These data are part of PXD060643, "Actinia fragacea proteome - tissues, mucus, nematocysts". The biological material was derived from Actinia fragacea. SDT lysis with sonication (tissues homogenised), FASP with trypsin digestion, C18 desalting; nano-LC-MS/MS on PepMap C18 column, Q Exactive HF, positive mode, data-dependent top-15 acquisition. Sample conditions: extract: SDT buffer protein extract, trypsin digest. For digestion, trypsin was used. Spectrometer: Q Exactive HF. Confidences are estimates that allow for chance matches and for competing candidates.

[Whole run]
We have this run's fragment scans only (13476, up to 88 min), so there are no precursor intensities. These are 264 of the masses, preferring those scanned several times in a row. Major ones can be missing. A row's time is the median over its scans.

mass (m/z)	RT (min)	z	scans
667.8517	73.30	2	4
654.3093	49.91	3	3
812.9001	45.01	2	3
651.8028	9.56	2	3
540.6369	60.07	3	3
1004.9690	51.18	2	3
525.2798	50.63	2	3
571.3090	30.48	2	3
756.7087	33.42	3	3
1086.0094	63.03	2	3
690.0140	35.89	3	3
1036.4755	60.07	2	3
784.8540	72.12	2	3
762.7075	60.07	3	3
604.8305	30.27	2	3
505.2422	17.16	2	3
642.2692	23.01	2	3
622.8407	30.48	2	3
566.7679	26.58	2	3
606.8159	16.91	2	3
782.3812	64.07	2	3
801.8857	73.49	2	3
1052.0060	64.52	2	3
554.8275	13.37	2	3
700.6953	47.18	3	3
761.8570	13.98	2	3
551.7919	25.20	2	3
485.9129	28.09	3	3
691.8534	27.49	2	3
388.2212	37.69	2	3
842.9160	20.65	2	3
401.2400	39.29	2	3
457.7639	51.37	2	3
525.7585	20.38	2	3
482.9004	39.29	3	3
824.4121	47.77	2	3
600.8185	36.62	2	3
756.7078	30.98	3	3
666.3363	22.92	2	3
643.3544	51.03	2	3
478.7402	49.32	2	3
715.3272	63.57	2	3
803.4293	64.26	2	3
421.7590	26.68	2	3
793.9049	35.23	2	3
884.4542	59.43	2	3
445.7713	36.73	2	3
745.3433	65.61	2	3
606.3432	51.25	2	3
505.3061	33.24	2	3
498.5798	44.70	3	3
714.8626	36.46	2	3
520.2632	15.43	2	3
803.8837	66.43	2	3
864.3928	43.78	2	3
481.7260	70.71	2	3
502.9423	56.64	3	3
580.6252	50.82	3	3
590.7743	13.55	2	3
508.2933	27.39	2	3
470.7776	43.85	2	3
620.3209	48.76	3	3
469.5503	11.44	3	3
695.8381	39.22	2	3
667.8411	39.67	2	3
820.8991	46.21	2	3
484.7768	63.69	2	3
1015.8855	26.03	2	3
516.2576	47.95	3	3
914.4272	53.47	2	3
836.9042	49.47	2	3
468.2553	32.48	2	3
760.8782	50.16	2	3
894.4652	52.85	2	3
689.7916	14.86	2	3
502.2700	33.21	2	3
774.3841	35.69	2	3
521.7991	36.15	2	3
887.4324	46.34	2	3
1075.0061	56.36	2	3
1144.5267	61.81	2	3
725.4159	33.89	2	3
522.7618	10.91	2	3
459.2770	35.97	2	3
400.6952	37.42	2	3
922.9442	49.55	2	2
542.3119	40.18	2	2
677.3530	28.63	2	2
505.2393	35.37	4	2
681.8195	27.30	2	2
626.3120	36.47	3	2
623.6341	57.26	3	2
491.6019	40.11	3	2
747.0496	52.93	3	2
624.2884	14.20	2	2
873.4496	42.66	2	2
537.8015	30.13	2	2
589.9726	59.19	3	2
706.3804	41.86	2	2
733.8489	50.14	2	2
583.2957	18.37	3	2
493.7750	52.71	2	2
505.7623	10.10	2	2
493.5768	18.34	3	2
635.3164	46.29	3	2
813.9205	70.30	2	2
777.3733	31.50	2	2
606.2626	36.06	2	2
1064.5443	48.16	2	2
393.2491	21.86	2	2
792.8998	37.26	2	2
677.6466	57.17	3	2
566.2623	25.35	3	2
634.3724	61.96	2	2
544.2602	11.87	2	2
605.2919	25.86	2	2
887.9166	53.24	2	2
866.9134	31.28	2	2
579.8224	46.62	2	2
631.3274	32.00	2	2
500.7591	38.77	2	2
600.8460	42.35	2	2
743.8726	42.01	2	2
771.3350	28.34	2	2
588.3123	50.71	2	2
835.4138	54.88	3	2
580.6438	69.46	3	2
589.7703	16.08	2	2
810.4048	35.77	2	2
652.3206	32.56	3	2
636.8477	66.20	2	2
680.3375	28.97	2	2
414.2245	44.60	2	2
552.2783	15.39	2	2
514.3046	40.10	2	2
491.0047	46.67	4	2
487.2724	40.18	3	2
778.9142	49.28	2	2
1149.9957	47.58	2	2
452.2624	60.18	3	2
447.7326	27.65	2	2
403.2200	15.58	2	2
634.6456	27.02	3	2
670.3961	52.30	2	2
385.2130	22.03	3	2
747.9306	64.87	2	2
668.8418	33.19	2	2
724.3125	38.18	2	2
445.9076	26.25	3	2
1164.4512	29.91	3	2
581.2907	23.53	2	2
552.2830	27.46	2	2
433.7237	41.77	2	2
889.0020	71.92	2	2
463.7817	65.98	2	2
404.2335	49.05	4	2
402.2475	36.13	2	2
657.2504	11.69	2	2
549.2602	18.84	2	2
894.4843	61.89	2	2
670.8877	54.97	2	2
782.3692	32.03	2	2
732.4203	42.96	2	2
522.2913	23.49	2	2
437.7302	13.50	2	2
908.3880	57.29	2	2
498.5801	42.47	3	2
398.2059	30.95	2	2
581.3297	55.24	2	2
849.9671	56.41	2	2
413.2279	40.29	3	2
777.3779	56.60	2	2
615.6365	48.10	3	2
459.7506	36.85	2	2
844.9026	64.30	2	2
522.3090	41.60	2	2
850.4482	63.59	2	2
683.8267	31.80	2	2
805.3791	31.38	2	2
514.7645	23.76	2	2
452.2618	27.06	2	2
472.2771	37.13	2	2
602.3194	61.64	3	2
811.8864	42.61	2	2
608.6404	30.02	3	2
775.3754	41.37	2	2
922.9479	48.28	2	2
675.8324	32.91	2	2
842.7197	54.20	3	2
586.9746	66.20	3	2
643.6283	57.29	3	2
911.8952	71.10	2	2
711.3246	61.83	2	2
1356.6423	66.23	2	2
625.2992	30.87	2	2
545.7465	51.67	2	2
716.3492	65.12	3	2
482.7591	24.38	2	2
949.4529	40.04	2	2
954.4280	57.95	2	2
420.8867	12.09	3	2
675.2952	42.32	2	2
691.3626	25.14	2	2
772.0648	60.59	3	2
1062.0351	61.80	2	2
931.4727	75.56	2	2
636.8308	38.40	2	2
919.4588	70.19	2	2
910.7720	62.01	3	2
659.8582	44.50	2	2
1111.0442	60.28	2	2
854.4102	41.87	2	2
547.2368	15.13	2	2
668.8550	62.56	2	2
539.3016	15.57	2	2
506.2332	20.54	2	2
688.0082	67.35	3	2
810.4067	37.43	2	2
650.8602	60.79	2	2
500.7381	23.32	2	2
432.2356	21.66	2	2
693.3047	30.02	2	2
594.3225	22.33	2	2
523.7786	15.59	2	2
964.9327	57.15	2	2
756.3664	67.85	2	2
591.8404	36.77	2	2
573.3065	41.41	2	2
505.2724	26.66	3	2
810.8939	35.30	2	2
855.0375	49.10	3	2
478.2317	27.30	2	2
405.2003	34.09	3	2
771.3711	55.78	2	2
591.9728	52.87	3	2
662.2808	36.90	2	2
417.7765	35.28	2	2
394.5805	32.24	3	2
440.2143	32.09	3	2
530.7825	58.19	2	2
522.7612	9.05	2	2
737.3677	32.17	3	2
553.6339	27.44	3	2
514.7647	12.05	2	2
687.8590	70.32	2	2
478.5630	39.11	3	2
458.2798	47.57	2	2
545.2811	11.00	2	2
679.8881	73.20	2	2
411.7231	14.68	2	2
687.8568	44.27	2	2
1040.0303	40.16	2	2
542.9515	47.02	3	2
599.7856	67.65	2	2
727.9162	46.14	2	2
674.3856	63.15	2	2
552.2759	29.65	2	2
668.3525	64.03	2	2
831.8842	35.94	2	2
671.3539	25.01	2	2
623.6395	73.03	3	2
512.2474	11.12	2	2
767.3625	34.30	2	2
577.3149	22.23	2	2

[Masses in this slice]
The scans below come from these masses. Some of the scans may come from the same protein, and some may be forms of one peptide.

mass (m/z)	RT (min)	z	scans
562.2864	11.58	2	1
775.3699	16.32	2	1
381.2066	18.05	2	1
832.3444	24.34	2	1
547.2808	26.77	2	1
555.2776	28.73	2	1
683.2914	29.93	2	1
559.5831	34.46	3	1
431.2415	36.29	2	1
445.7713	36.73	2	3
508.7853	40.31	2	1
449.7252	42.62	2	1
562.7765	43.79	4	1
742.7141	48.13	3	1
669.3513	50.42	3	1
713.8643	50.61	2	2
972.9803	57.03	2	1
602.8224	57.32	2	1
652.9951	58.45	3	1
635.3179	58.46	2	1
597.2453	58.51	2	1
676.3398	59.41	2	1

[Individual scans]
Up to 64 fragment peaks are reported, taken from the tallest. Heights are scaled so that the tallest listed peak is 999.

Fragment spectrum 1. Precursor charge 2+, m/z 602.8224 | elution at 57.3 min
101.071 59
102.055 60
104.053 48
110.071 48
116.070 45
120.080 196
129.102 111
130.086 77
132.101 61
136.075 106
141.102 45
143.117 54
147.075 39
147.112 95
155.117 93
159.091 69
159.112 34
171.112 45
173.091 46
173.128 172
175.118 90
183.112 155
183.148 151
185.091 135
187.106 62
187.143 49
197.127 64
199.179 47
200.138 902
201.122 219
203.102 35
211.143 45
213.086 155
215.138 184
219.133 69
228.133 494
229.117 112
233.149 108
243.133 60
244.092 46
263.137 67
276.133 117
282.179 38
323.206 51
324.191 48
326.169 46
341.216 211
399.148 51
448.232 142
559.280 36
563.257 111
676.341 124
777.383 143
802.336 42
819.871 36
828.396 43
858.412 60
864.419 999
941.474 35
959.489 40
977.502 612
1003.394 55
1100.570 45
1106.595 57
Likeliest peptide: NLISTLDC(+57.02)LR
Estimated probability: 0.99
Ion assignments:
* 175.118 = y1
* 448.232 = y3
* 563.257 = y4
* 676.341 = y5
* 777.383 = y6
* 864.419 = y7
* 977.502 = y8
* 228.133 = b2
* 341.216 = b3
* 959.489 = y8-18
* 323.206 = b3-18
* 324.191 = b3-17
* 200.138 = a2
* 173.128 = internal IS-28
* 183.112 = internal IS-18
* 187.143 = internal TL-28
* 197.127 = internal TL-18
* 201.122 = internal IS
* 215.138 = internal TL
* 229.117 = internal LD

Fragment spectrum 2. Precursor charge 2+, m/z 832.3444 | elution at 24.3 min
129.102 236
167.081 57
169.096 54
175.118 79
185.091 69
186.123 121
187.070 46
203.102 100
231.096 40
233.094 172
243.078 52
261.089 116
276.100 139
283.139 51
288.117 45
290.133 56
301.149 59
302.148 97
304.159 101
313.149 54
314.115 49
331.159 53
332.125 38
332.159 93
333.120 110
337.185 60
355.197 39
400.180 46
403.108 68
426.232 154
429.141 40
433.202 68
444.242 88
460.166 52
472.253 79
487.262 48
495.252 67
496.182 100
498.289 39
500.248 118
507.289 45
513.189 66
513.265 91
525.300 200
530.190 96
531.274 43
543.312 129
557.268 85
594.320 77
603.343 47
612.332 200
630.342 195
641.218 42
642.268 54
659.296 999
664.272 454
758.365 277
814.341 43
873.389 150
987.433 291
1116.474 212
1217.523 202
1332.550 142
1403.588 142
Likeliest peptide: EMADTENDVPEEER
Estimated probability: 0.99
Ion assignments:
* 175.118 = y1
* 304.159 = y2
* 433.202 = y3
* 659.296 = y5
* 758.365 = y6
* 873.389 = y7
* 987.433 = y8
* 1116.474 = y9
* 1217.523 = y10
* 1332.550 = y11
* 1403.588 = y12
* 261.089 = b2
* 332.125 = b3
* 642.268 = y5-17
* 243.078 = b2-18
* 314.115 = b3-18
* 429.141 = b4-18
* 530.190 = b5-18
* 233.094 = a2
* 187.070 = internal AD
* 203.102 = internal TE-28
* 231.096 = internal TE
* 288.117 = internal ADT
* 460.166 = internal DTEN

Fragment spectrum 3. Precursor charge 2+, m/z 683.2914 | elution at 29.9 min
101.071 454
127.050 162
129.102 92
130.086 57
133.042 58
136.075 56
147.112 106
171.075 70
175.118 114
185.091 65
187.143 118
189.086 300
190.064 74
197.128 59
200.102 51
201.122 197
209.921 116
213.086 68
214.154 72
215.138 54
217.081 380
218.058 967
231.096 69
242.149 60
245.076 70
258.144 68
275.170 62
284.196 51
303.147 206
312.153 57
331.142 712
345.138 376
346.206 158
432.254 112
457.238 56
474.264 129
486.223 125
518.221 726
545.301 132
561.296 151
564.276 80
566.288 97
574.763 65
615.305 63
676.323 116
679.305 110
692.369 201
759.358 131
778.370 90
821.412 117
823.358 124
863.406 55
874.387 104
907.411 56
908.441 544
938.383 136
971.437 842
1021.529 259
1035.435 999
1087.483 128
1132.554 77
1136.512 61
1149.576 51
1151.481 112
Likeliest peptide: C(+57.02)GLPDM(+15.99)DESGLR
Estimated probability: 0.99
Ion assignments:
* 175.118 = y1
* 432.254 = y4
* 561.296 = y5
* 676.323 = y6
* 823.358 = y7
* 938.383 = y8
* 1035.435 = y9
* 518.221 = y9^2
* 574.763 = y10^2
* 218.058 = b2
* 331.142 = b3
* 759.358 = y7-64
* 874.387 = y8-64
* 971.437 = y9-64
* 486.223 = y9-64^2
* 133.042 = a1
* 190.064 = a2
* 303.147 = a3
* 258.144 = internal SGL

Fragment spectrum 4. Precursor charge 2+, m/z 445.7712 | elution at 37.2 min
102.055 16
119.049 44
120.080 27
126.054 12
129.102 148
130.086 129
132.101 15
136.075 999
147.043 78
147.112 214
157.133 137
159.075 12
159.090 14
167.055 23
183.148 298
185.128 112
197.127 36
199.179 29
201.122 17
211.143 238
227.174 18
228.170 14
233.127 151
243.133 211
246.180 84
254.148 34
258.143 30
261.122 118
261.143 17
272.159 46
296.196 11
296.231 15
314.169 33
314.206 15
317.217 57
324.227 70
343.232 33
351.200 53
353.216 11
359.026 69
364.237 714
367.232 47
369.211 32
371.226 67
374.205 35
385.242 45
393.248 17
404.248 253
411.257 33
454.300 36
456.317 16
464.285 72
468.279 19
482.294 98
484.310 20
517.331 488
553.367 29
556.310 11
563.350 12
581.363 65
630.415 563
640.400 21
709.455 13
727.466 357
Likeliest peptide: YPLISAVK
Estimated probability: 0.99
Ion assignments:
* 147.112 = y1
* 246.180 = y2
* 317.217 = y3
* 404.248 = y4
* 517.331 = y5
* 630.415 = y6
* 727.466 = y7
* 364.237 = y7^2
* 261.122 = b2
* 374.205 = b3
* 129.102 = y1-18
* 130.086 = y1-17
* 228.170 = y2-18
* 709.455 = y7-18
* 556.310 = b5-18
* 233.127 = a2
* 159.075 = internal SA
* 183.148 = internal PL-28
* 199.179 = internal LI-28
* 201.122 = internal IS
* 211.143 = internal PL
* 227.174 = internal LI
* 254.148 = internal ISA-18
* 258.143 = internal SAV
* 272.159 = internal ISA
* 296.196 = internal LIS-18
* 314.206 = internal LIS
* 324.227 = internal PLI
* 371.226 = internal ISAV
* 385.242 = internal LISA
* 411.257 = internal PLIS
* 482.294 = internal PLISA
* 581.363 = internal PLISAV
* 136.075 = imm Y

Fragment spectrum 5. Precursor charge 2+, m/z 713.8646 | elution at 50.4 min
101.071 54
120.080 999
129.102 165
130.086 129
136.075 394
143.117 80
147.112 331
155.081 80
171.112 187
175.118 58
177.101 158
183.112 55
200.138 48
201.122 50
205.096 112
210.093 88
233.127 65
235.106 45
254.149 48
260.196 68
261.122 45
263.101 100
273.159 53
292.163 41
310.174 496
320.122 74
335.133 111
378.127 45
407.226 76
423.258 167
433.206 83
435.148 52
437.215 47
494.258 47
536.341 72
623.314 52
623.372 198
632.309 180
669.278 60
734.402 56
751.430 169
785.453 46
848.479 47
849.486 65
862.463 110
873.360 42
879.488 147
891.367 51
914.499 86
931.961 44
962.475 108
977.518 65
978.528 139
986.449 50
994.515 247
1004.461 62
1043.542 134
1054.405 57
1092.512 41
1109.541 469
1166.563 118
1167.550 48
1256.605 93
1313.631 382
Likeliest peptide: IGFDDQQSLIYK
Estimated probability: 0.99
Ion assignments:
* 147.112 = y1
* 310.174 = y2
* 423.258 = y3
* 536.341 = y4
* 623.372 = y5
* 751.430 = y6
* 879.488 = y7
* 994.515 = y8
* 1109.541 = y9
* 1256.605 = y10
* 1313.631 = y11
* 171.112 = b2
* 433.206 = b4
* 1004.461 = b9
* 129.102 = y1-18
* 130.086 = y1-17
* 292.163 = y2-18
* 734.402 = y6-17
* 862.463 = y7-17
* 1092.512 = y9-17
* 986.449 = b9-18
* 143.117 = a2
* 177.101 = internal GF-28
* 183.112 = internal SL-18
* 201.122 = internal SL
* 205.096 = internal GF
* 235.106 = internal FD-28
* 263.101 = internal FD
* 320.122 = internal GFD
* 378.127 = internal FDD
* 435.148 = internal GFDD
* 101.071 = imm Q
* 120.080 = imm F
* 136.075 = imm Y

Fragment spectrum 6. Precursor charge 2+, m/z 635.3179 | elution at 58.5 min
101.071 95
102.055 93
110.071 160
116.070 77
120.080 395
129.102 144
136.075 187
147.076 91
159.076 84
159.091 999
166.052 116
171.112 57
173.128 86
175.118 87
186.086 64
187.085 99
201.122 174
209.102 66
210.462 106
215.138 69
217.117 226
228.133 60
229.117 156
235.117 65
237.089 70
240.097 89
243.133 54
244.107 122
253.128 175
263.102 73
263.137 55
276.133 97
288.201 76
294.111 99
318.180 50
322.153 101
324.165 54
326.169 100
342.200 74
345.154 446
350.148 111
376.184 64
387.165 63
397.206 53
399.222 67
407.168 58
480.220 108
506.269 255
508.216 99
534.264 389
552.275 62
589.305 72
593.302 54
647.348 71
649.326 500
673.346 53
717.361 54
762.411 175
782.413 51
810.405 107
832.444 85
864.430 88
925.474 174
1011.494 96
Likeliest peptide: TGWYLPEVAHP
Estimated probability: 0.99
Ion assignments:
* 116.070 = y1
* 253.128 = y2
* 324.165 = y3
* 552.275 = y5
* 649.326 = y6
* 762.411 = y7
* 925.474 = y8
* 159.076 = b2
* 345.154 = b3
* 508.216 = b4
* 235.117 = y2-18
* 534.264 = y5-18
* 480.220 = a4
* 171.112 = internal VA
* 201.122 = internal EV-28
* 209.102 = internal AH
* 229.117 = internal EV
* 244.107 = internal GW
* 322.153 = internal WY-28
* 326.169 = internal PEV
* 350.148 = internal WY
* 397.206 = internal PEVA
* 407.168 = internal GWY
* 102.055 = imm E
* 110.071 = imm H
* 136.075 = imm Y
* 159.091 = imm W

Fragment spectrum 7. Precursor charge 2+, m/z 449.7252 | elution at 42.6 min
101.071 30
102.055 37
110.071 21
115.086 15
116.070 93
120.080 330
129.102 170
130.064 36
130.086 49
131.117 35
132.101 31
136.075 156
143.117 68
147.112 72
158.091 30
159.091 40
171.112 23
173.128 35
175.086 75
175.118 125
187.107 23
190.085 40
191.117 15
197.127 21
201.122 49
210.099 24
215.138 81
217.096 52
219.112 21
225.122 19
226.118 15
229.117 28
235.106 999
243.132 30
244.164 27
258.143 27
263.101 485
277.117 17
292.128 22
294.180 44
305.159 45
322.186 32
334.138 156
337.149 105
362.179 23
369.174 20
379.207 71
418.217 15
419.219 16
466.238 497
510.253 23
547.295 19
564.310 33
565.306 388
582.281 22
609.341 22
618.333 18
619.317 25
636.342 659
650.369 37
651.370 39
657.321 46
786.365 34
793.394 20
Likeliest peptide: DFAVSGFR
Estimated probability: 0.95
Ion assignments:
* 175.118 = y1
* 322.186 = y2
* 379.207 = y3
* 466.238 = y4
* 565.306 = y5
* 636.342 = y6
* 263.101 = b2
* 334.138 = b3
* 158.091 = y1-17
* 305.159 = y2-17
* 362.179 = y3-17
* 547.295 = y5-18
* 618.333 = y6-18
* 619.317 = y6-17
* 235.106 = a2
* 143.117 = internal AV-28
* 171.112 = internal AV
* 187.107 = internal VS
* 191.117 = internal FA-28
* 219.112 = internal FA
* 258.143 = internal AVS
* 292.128 = internal SGF
* 120.080 = imm F

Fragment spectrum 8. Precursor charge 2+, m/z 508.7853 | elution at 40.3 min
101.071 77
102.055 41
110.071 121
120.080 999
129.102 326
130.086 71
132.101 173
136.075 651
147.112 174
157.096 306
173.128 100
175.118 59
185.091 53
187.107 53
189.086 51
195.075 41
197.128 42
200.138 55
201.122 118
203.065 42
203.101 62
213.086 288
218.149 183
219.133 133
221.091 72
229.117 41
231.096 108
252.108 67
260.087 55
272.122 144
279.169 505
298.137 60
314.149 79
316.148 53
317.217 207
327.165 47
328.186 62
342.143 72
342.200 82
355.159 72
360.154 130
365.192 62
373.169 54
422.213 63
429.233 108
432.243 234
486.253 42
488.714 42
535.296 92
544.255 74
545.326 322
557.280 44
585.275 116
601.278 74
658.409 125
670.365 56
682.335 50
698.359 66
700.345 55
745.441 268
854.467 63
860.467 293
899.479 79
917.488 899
Likeliest peptide: VGDSLLDVAK
Estimated probability: 0.99
Ion assignments:
* 147.112 = y1
* 218.149 = y2
* 317.217 = y3
* 432.243 = y4
* 545.326 = y5
* 658.409 = y6
* 745.441 = y7
* 860.467 = y8
* 917.488 = y9
* 157.096 = b2
* 272.122 = b3
* 700.345 = b7
* 130.086 = y1-17
* 200.138 = y2-18
* 201.122 = y2-17
* 899.479 = y9-18
* 682.335 = b7-18
* 129.102 = a2
* 203.065 = internal DS
* 229.117 = internal LD
* 260.087 = internal GDS
* 298.137 = internal DSL-18
* 316.148 = internal DSL
* 328.186 = internal LDV
* 342.200 = internal LLD
* 373.169 = internal GDSL
* 429.233 = internal DSLL

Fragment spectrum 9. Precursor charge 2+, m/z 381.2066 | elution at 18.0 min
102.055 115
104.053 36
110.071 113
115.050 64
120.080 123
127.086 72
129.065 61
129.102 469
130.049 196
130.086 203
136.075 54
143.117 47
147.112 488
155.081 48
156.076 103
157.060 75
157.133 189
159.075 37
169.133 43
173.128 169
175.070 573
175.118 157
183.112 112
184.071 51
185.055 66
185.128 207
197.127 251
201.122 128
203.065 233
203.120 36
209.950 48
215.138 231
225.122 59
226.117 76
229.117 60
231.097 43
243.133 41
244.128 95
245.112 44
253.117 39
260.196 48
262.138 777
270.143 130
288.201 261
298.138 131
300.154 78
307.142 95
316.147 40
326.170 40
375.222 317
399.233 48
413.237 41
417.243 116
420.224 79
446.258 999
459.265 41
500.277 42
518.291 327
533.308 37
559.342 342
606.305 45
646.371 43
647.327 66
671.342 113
Likeliest peptide: DSIAIDK
Estimated probability: 0.99
Ion assignments:
* 147.112 = y1
* 262.138 = y2
* 375.222 = y3
* 446.258 = y4
* 559.342 = y5
* 646.371 = y6
* 203.065 = b2
* 316.147 = b3
* 129.102 = y1-18
* 130.086 = y1-17
* 244.128 = y2-18
* 245.112 = y2-17
* 185.055 = b2-18
* 298.138 = b3-18
* 175.070 = a2
* 157.133 = internal IA-28
* 173.128 = internal SI-28
* 183.112 = internal SI-18
* 185.128 = internal IA
* 201.122 = internal SI
* 229.117 = internal ID
* 300.154 = internal AID
* 413.237 = internal IAID

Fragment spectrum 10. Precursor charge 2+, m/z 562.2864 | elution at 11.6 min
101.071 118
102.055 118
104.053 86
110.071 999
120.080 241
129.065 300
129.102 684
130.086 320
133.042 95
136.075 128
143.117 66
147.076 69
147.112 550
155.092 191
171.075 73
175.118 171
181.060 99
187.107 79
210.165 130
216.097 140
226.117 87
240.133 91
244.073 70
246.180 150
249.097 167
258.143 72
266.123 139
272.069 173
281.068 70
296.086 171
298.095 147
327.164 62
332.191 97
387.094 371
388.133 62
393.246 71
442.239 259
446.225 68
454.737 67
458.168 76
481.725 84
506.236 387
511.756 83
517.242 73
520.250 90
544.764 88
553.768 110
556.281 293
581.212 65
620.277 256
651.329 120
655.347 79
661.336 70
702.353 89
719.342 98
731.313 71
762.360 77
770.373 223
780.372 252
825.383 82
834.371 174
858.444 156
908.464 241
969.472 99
Likeliest peptide: TNKEEEFVK
Estimated probability: 0.99
Ion assignments:
* 147.112 = y1
* 246.180 = y2
* 393.246 = y3
* 651.329 = y5
* 780.372 = y6
* 908.464 = y7
* 454.737 = y7^2
* 511.756 = y8^2
* 216.097 = b2
* 731.313 = b6
* 129.102 = y1-18
* 130.086 = y1-17
* 762.360 = y6-18
* 446.225 = y7-17^2
* 327.164 = b3-17
* 553.768 = prec-17^2
* 388.133 = internal EEE
* 102.055 = imm E
* 120.080 = imm F

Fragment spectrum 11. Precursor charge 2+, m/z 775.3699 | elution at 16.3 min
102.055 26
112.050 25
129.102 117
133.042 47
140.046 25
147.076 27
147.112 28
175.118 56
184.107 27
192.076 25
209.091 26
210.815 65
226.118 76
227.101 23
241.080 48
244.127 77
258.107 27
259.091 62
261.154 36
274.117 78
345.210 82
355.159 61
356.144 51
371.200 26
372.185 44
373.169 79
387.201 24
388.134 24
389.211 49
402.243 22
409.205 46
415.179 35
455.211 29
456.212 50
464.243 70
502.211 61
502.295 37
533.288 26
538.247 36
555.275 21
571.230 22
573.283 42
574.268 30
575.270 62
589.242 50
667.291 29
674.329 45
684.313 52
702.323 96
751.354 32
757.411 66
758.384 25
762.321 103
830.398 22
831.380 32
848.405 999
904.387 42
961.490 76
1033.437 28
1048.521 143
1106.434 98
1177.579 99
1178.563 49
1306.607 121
Likeliest peptide: DKEESIPATDTTSR
Estimated probability: 0.99
Ion assignments:
* 175.118 = y1
* 464.243 = y4
* 751.354 = y7
* 848.405 = y8
* 961.490 = y9
* 1048.521 = y10
* 1306.607 = y12
* 244.127 = b2
* 373.169 = b3
* 502.211 = b4
* 589.242 = b5
* 702.323 = b6
* 830.398 = y8-18
* 831.380 = y8-17
* 226.118 = b2-18
* 227.101 = b2-17
* 355.159 = b3-18
* 356.144 = b3-17
* 571.230 = b5-18
* 684.313 = b6-18
* 674.329 = a6
* 241.080 = internal EE-18
* 259.091 = internal EE
* 102.055 = imm E

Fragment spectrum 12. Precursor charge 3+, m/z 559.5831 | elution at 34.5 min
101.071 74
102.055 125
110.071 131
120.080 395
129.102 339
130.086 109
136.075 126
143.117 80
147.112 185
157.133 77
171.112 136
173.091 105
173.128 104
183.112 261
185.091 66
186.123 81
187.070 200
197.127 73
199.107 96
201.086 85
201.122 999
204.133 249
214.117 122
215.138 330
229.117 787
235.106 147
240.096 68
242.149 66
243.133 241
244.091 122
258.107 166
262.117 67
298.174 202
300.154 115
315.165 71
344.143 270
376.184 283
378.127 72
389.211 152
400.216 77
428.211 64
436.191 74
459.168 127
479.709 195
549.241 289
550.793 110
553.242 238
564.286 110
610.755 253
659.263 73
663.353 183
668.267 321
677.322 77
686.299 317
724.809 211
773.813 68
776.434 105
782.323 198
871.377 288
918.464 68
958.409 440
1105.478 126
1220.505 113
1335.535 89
Likeliest peptide: IDLDDFSGQHC(+57.02)GQGK
Estimated probability: 0.99
Ion assignments:
* 147.112 = y1
* 204.133 = y2
* 389.211 = y4
* 549.241 = y5
* 686.299 = y6
* 871.377 = y8
* 436.191 = y8^2
* 958.409 = y9
* 479.709 = y9^2
* 1105.478 = y10
* 553.242 = y10^2
* 1220.505 = y11
* 610.755 = y11^2
* 1335.535 = y12
* 668.267 = y12^2
* 724.809 = y13^2
* 782.323 = y14^2
* 229.117 = b2
* 129.102 = y1-18
* 130.086 = y1-17
* 186.123 = y2-18
* 315.165 = y3-17
* 659.263 = y12-18^2
* 773.813 = y14-17^2
* 201.122 = a2
* 235.106 = internal FS
* 344.143 = internal DLD
* 378.127 = internal DDF
* 459.168 = internal DLDD
* 101.071 = imm Q
* 110.071 = imm H
* 120.080 = imm F

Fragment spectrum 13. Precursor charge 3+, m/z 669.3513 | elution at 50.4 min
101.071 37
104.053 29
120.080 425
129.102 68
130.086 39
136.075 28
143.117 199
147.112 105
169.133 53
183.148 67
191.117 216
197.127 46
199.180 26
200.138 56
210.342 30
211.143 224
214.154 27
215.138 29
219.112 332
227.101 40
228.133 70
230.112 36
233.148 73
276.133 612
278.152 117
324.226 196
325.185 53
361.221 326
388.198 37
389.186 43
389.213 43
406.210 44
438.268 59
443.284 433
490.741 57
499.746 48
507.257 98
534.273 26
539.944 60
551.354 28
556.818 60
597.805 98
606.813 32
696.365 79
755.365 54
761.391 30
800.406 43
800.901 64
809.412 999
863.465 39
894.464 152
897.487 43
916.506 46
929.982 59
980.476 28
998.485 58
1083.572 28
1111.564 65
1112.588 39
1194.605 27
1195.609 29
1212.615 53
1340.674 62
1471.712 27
Likeliest peptide: FAGIPETGRVDAATITQMK
Estimated probability: 0.99
Ion assignments:
* 147.112 = y1
* 278.152 = y2
* 406.210 = y3
* 507.257 = y4
* 863.465 = y8
* 696.365 = y13^2
* 809.412 = y15^2
* 894.464 = y17^2
* 929.982 = y18^2
* 219.112 = b2
* 276.133 = b3
* 389.213 = b4
* 129.102 = y1-18
* 130.086 = y1-17
* 389.186 = y3-17
* 388.198 = y7-17^2
* 800.406 = y15-18^2
* 800.901 = y15-17^2
* 755.365 = b8-18
* 191.117 = a2
* 361.221 = a4
* 183.148 = internal IP-28
* 197.127 = internal TI-18
* 211.143 = internal IP
* 215.138 = internal TI
* 227.101 = internal PE
* 230.112 = internal TQ
* 101.071 = imm Q
* 104.053 = imm M
* 120.080 = imm F

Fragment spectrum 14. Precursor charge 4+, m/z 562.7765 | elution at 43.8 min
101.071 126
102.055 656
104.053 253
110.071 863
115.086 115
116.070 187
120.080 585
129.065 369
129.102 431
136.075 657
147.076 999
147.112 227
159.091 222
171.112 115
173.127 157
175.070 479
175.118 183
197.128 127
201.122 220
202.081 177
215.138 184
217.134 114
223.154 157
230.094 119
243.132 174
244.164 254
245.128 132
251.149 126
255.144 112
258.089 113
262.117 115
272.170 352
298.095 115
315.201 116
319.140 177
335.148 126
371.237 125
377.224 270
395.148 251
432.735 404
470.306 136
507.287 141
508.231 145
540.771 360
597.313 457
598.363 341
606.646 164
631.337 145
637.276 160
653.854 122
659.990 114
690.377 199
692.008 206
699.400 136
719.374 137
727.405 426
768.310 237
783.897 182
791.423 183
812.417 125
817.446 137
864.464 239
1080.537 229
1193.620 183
Likeliest peptide: SSPC(+57.02)HIEMILSEHEQVVPR
Estimated probability: 0.99
Ion assignments:
* 175.118 = y1
* 272.170 = y2
* 371.237 = y3
* 470.306 = y4
* 598.363 = y5
* 727.405 = y6
* 864.464 = y7
* 432.735 = y7^2
* 1080.537 = y9
* 540.771 = y9^2
* 1193.620 = y10
* 597.313 = y10^2
* 653.854 = y11^2
* 719.374 = y12^2
* 783.897 = y13^2
* 692.008 = y17^3
* 175.070 = b2
* 255.144 = y2-17
* 147.076 = a2
* 173.127 = internal LS-28
* 197.128 = internal VP
* 201.122 = internal LS
* 215.138 = internal IE-28
* 223.154 = internal HI-28
* 230.094 = internal PC(+57.02)-28
* 243.132 = internal IE
* 251.149 = internal HI
* 258.089 = internal PC(+57.02)
* 298.095 = internal C(+57.02)H
* 395.148 = internal PC(+57.02)H
* 508.231 = internal PC(+57.02)HI
* 637.276 = internal PC(+57.02)HIE
* 768.310 = internal PC(+57.02)HIEM
* 101.071 = imm Q
* 102.055 = imm E
* 104.053 = imm M
* 110.071 = imm H

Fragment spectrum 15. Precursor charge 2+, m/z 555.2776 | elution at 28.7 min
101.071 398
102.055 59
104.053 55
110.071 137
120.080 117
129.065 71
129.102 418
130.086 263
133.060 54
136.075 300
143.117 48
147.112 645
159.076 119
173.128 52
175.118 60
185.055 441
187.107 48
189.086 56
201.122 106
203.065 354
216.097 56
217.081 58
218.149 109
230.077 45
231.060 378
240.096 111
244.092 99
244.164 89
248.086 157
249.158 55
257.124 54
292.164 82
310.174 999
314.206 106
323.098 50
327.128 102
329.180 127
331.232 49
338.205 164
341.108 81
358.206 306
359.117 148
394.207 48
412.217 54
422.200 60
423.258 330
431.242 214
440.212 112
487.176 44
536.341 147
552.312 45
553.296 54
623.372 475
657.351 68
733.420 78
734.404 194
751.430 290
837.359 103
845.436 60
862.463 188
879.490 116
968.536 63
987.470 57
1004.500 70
Against scan 5, this peptide measures about 317.17 Da lighter. The peaks in common include scan 5's y1, y2, y3, y4, y5, y6 and y7.
Likeliest peptide: DDQQSLIYK
Estimated probability: 0.99
Ion assignments:
* 147.112 = y1
* 310.174 = y2
* 423.258 = y3
* 536.341 = y4
* 623.372 = y5
* 751.430 = y6
* 879.490 = y7
* 231.060 = b2
* 359.117 = b3
* 487.176 = b4
* 129.102 = y1-18
* 130.086 = y1-17
* 292.164 = y2-18
* 733.420 = y6-18
* 734.404 = y6-17
* 862.463 = y7-17
* 431.242 = y7-18^2
* 341.108 = b3-18
* 203.065 = a2
* 173.128 = internal SL-28
* 201.122 = internal SL
* 216.097 = internal QS
* 244.092 = internal DQ
* 257.124 = internal QQ
* 314.206 = internal SLI
* 329.180 = internal QSL
* 101.071 = imm Q
* 136.075 = imm Y

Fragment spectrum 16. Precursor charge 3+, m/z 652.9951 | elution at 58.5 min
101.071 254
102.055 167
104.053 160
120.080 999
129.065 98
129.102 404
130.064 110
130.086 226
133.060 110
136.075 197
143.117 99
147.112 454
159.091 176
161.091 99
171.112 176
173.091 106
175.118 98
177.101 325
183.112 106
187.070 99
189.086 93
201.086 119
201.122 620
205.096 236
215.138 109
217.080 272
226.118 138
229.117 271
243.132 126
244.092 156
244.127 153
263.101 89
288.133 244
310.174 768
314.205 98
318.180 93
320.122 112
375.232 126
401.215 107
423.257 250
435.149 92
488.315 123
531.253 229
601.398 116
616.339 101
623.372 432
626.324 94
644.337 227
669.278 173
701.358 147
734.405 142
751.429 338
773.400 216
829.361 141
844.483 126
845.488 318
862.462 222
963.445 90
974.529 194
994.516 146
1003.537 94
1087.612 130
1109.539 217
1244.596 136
Relative to scan 5, the neutral mass is about 530.25 Da heavier. Recurring here: that scan's y1, y2, y3, y5, y6, y8 and y9. Shifted by that mass: that scan's b2 to 701.358 (b6 here), b4 to 963.445 (b8 here).
Likeliest peptide: DKTWIGFDDQQSLIYK
Estimated probability: 0.99
Ion assignments:
* 147.112 = y1
* 310.174 = y2
* 423.257 = y3
* 623.372 = y5
* 751.429 = y6
* 994.516 = y8
* 1109.539 = y9
* 244.127 = b2
* 173.091 = b3^2
* 531.253 = b4
* 644.337 = b5
* 701.358 = b6
* 963.445 = b8
* 129.102 = y1-18
* 130.086 = y1-17
* 734.405 = y6-17
* 862.462 = y7-17
* 226.118 = b2-18
* 626.324 = b5-18
* 616.339 = a5
* 143.117 = internal IG-28
* 171.112 = internal IG
* 177.101 = internal GF-28
* 183.112 = internal SL-18
* 201.122 = internal SL
* 205.096 = internal GF
* 244.092 = internal DQ
* 263.101 = internal FD
* 288.133 = internal TW
* 314.205 = internal SLI
* 318.180 = internal IGF
* 320.122 = internal GFD
* 401.215 = internal TWI
* 435.149 = internal GFDD
* 101.071 = imm Q
* 120.080 = imm F
* 136.075 = imm Y
* 159.091 = imm W

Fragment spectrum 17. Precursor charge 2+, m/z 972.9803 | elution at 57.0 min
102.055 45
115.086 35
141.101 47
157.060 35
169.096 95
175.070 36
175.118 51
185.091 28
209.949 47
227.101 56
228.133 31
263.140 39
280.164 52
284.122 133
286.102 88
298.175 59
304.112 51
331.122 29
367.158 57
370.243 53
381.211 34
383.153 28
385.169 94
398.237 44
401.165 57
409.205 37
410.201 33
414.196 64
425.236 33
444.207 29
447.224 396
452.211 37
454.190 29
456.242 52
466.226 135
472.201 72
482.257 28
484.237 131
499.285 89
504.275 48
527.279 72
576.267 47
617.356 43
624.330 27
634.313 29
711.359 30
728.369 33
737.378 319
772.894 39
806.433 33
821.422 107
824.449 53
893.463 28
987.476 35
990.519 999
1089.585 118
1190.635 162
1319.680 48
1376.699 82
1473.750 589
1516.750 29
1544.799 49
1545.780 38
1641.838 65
Likeliest peptide: SSEPAPGETVPFELTVER
Estimated probability: 0.99
Ion assignments:
* 175.118 = y1
* 504.275 = y4
* 617.356 = y5
* 893.463 = y7
* 990.519 = y8
* 1089.585 = y9
* 1190.635 = y10
* 1319.680 = y11
* 1376.699 = y12
* 1473.750 = y13
* 737.378 = y13^2
* 1544.799 = y14
* 772.894 = y14^2
* 1641.838 = y15
* 821.422 = y15^2
* 175.070 = b2
* 304.112 = b3
* 401.165 = b4
* 472.201 = b5
* 728.369 = y13-18^2
* 157.060 = b2-18
* 286.102 = b3-18
* 383.153 = b4-18
* 454.190 = b5-18
* 444.207 = a5
* 141.101 = internal PA-28
* 169.096 = internal PA
* 227.101 = internal EP
* 280.164 = internal TVP-18
* 284.122 = internal PGE
* 298.175 = internal TVP
* 385.169 = internal SEPA
* 452.211 = internal PAPGE
* 484.237 = internal PGETV
* 102.055 = imm E

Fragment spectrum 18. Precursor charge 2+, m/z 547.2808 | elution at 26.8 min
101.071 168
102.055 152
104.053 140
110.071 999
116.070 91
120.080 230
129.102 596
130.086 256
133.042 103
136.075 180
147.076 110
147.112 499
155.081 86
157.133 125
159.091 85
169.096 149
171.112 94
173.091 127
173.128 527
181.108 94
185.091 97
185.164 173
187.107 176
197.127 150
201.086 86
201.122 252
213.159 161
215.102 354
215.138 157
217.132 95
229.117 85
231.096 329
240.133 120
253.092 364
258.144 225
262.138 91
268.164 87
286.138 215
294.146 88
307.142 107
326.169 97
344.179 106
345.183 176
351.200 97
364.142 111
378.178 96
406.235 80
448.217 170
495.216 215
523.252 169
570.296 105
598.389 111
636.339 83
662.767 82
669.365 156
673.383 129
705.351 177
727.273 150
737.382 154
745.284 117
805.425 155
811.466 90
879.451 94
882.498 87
Likeliest peptide: VDAATITQM(+15.99)K
Estimated probability: 0.99
Ion assignments:
* 147.112 = y1
* 294.146 = y2
* 523.252 = y4
* 636.339 = y5
* 737.382 = y6
* 879.451 = y8
* 215.102 = b2
* 286.138 = b3
* 129.102 = y1-18
* 130.086 = y1-17
* 673.383 = y6-64
* 187.107 = a2
* 258.144 = a3
* 101.071 = imm Q
* 104.053 = imm M

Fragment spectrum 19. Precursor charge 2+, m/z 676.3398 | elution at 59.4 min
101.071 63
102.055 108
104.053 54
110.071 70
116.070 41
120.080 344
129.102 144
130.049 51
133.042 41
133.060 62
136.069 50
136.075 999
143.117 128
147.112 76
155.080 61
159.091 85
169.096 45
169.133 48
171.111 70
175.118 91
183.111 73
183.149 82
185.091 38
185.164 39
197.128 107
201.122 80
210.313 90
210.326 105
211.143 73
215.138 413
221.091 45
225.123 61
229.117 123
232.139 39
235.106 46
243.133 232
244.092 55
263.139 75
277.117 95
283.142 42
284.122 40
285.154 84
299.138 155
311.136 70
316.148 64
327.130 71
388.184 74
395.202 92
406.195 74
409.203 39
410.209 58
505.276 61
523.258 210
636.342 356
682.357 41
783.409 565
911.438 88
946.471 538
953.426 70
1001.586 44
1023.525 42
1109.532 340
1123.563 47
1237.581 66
Likeliest peptide: ELYYFIQYGR
Estimated probability: 0.99
Ion assignments:
* 175.118 = y1
* 232.139 = y2
* 395.202 = y3
* 523.258 = y4
* 636.342 = y5
* 783.409 = y6
* 946.471 = y7
* 1109.532 = y8
* 243.133 = b2
* 406.195 = b3
* 225.123 = b2-18
* 388.184 = b3-18
* 102.055 = a1
* 215.138 = a2
* 221.091 = internal YG
* 283.142 = internal YF-28
* 299.138 = internal YY-28
* 311.136 = internal YF
* 327.130 = internal YY
* 101.071 = imm Q
* 120.080 = imm F
* 136.075 = imm Y

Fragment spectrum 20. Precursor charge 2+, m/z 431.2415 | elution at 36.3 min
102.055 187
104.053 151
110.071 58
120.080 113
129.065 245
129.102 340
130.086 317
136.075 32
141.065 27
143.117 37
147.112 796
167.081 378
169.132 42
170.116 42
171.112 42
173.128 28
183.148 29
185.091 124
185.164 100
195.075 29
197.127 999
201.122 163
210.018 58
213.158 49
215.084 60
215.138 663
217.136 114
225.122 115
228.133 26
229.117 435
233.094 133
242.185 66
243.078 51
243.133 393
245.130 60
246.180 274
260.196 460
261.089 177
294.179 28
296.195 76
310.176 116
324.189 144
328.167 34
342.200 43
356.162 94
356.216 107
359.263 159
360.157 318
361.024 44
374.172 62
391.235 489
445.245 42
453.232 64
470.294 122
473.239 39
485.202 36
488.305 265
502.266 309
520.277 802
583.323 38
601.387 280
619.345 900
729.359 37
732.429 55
Likeliest peptide: EIVEMLK
Estimated probability: 0.98
Ion assignments:
* 147.112 = y1
* 260.196 = y2
* 391.235 = y3
* 520.277 = y4
* 619.345 = y5
* 310.176 = y5^2
* 732.429 = y6
* 243.133 = b2
* 342.200 = b3
* 129.102 = y1-18
* 130.086 = y1-17
* 242.185 = y2-18
* 502.266 = y4-18
* 225.122 = b2-18
* 324.189 = b3-18
* 453.232 = b4-18
* 102.055 = a1
* 215.138 = a2
* 185.164 = internal IV-28
* 201.122 = internal VE-28
* 213.158 = internal IV
* 217.136 = internal ML-28
* 229.117 = internal VE
* 233.094 = internal EM-28
* 243.078 = internal EM-18
* 245.130 = internal ML
* 261.089 = internal EM
* 356.162 = internal EML-18
* 360.157 = internal VEM
* 374.172 = internal EML
* 473.239 = internal IVEM
* 104.053 = imm M

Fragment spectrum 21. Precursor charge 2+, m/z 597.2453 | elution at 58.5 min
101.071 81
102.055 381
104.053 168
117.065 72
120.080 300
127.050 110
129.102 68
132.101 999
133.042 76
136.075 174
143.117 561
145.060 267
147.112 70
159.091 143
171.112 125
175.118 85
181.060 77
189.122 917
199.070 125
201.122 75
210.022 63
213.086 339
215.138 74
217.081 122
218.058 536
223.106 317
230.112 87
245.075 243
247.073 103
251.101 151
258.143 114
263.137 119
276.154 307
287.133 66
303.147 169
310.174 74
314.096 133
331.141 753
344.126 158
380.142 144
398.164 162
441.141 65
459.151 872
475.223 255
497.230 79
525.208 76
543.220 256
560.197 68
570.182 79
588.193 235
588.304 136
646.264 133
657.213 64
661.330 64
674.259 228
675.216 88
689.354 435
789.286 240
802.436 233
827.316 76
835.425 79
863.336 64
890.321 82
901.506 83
Relative to scan 3, this peptide measures about 172.09 Da lighter. The peaks in common include that scan's b2 and b3. Shifted by that mass: scan 3's y9 to 863.336 (y8 here).
Likeliest peptide: C(+57.02)GLPDMDESGL
Estimated probability: 0.99
Ion assignments:
* 132.101 = y1
* 189.122 = y2
* 276.154 = y3
* 863.336 = y8
* 218.058 = b2
* 331.141 = b3
* 543.220 = b5
* 674.259 = b6
* 789.286 = b7
* 171.112 = y2-18
* 258.143 = y3-18
* 525.208 = b5-18
* 133.042 = a1
* 303.147 = a3
* 646.264 = a6
* 344.126 = internal PDM
* 459.151 = internal PDMD
* 588.193 = internal PDMDE
* 102.055 = imm E
* 104.053 = imm M

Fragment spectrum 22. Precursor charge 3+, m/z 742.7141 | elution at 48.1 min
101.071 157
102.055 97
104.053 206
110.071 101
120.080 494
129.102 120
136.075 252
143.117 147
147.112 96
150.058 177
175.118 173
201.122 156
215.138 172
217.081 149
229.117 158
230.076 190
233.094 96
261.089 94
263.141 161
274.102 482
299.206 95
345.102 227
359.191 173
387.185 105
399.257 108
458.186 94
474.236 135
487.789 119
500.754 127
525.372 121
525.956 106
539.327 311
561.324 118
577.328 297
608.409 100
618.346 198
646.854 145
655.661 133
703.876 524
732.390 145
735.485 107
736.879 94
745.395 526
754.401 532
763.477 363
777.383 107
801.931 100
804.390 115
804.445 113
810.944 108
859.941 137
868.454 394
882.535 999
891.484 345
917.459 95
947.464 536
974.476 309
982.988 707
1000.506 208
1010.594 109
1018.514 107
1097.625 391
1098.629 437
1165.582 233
Likeliest peptide: RGTTETGTLTFIPSEDITSAK at M+1
Estimated probability: 0.80
Ion assignments:
* 147.112 = y1
* 947.464 = y9
* 474.236 = y9^2
* 917.459 = b9
* 1018.514 = b10
* 1165.582 = b11
* 129.102 = y1-18
* 201.122 = y2-17
* 1000.506 = b10-18
* 500.754 = b10-18^2
* 102.055 = imm E
* 120.080 = imm F

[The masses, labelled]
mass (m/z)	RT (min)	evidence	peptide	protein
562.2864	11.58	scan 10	TNKEEEFVK	Glyoxalase 3-like (A0A6P8HEU5)
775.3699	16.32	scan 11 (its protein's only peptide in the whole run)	DKEESIPATDTTSR	Sister chromatid cohesion protein PDS5 homolog A-like isoform X1 (A0A6P8H471) (rests on one peptide)
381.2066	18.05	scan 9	DSIAIDK	Glyoxalase 3-like (A0A6P8HEU5)
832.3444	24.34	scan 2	EMADTENDVPEEER	Uncharacterized protein LOC116297760 (A0A6P8I283)
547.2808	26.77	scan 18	VDAATITQM(+15.99)K	50 kDa hatching enzyme-like (A0A6P8HHB5)
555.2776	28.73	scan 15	DDQQSLIYK	Acidic mammalian chitinase-like (A0A6P8IZG9)
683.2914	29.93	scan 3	C(+57.02)GLPDM(+15.99)DESGLR	50 kDa hatching enzyme-like (A0A6P8HHB5)
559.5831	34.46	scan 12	IDLDDFSGQHC(+57.02)GQGK	Acidic mammalian chitinase-like (A0A6P8IZG9)
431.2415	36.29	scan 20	EIVEMLK	Glyoxalase 3-like (A0A6P8HEU5)
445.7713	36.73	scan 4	YPLISAVK	Acidic mammalian chitinase-like (A0A6P8IZG9)
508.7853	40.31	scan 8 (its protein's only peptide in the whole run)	VGDSLLDVAK	Adrenodoxin-like (A0A6P8IVI2) (rests on one peptide)
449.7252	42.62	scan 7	DFAVSGFR	Probable inactive 1-aminocyclopropane-1-carboxylate synthase-like protein 2 (A0A6P8JCK1)
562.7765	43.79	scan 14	SSPC(+57.02)HIEMILSEHEQVVPR	Large ribosomal subunit protein uL22 (A0A6P8HZM7)
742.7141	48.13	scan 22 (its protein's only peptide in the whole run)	RGTTETGTLTFIPSEDITSAK at M+1 (uncertain)	NPC intracellular cholesterol transporter 2-like (A0A6P8IYL3), if the peptide is right (rests on one peptide)
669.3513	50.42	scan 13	FAGIPETGRVDAATITQMK	50 kDa hatching enzyme-like (A0A6P8HHB5)
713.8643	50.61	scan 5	IGFDDQQSLIYK	Acidic mammalian chitinase-like (A0A6P8IZG9)
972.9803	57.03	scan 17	SSEPAPGETVPFELTVER	Probable inactive 1-aminocyclopropane-1-carboxylate synthase-like protein 2 (A0A6P8JCK1)
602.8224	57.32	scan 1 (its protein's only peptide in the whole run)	NLISTLDC(+57.02)LR	Transducin-like enhancer protein 1 isoform X1 (A0A6P8HCW6) (rests on one peptide)
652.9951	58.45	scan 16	DKTWIGFDDQQSLIYK	Acidic mammalian chitinase-like (A0A6P8IZG9)
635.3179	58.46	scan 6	TGWYLPEVAHP	Glyoxalase 3-like (A0A6P8HEU5)
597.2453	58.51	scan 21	C(+57.02)GLPDMDESGL	50 kDa hatching enzyme-like (A0A6P8HHB5)
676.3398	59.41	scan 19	ELYYFIQYGR	50 kDa hatching enzyme-like (A0A6P8HHB5)

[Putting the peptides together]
- Scans 3, 13, 18, 19 and 21: 5 peptides of 50 kDa hatching enzyme-like (LOC116289243, A0A6P8HHB5, Actinia tenebrosa). These scans cover residues 55-73, 77-88 and 102-111 of its 307 residues.
- Scans 4, 5, 12, 15 and 16: 5 peptides of Acidic mammalian chitinase-like (LOC116305530, A0A6P8IZG9, Actinia tenebrosa). These scans cover residues 343-351, 369-391 and 608-623 of its 757 residues.
- Scans 6, 9, 10 and 20: 4 peptides of Glyoxalase 3-like (LOC116288450, A0A6P8HEU5, Actinia tenebrosa). These scans cover residues 21-31, 86-92, 164-172 and 223-229 of its 230 residues.
- Scans 7 and 17: 2 peptides of Probable inactive 1-aminocyclopropane-1-carboxylate synthase-like protein 2 (LOC116308956, A0A6P8JCK1, Actinia tenebrosa). These scans cover residues 101-118 and 209-216 of its 380 residues.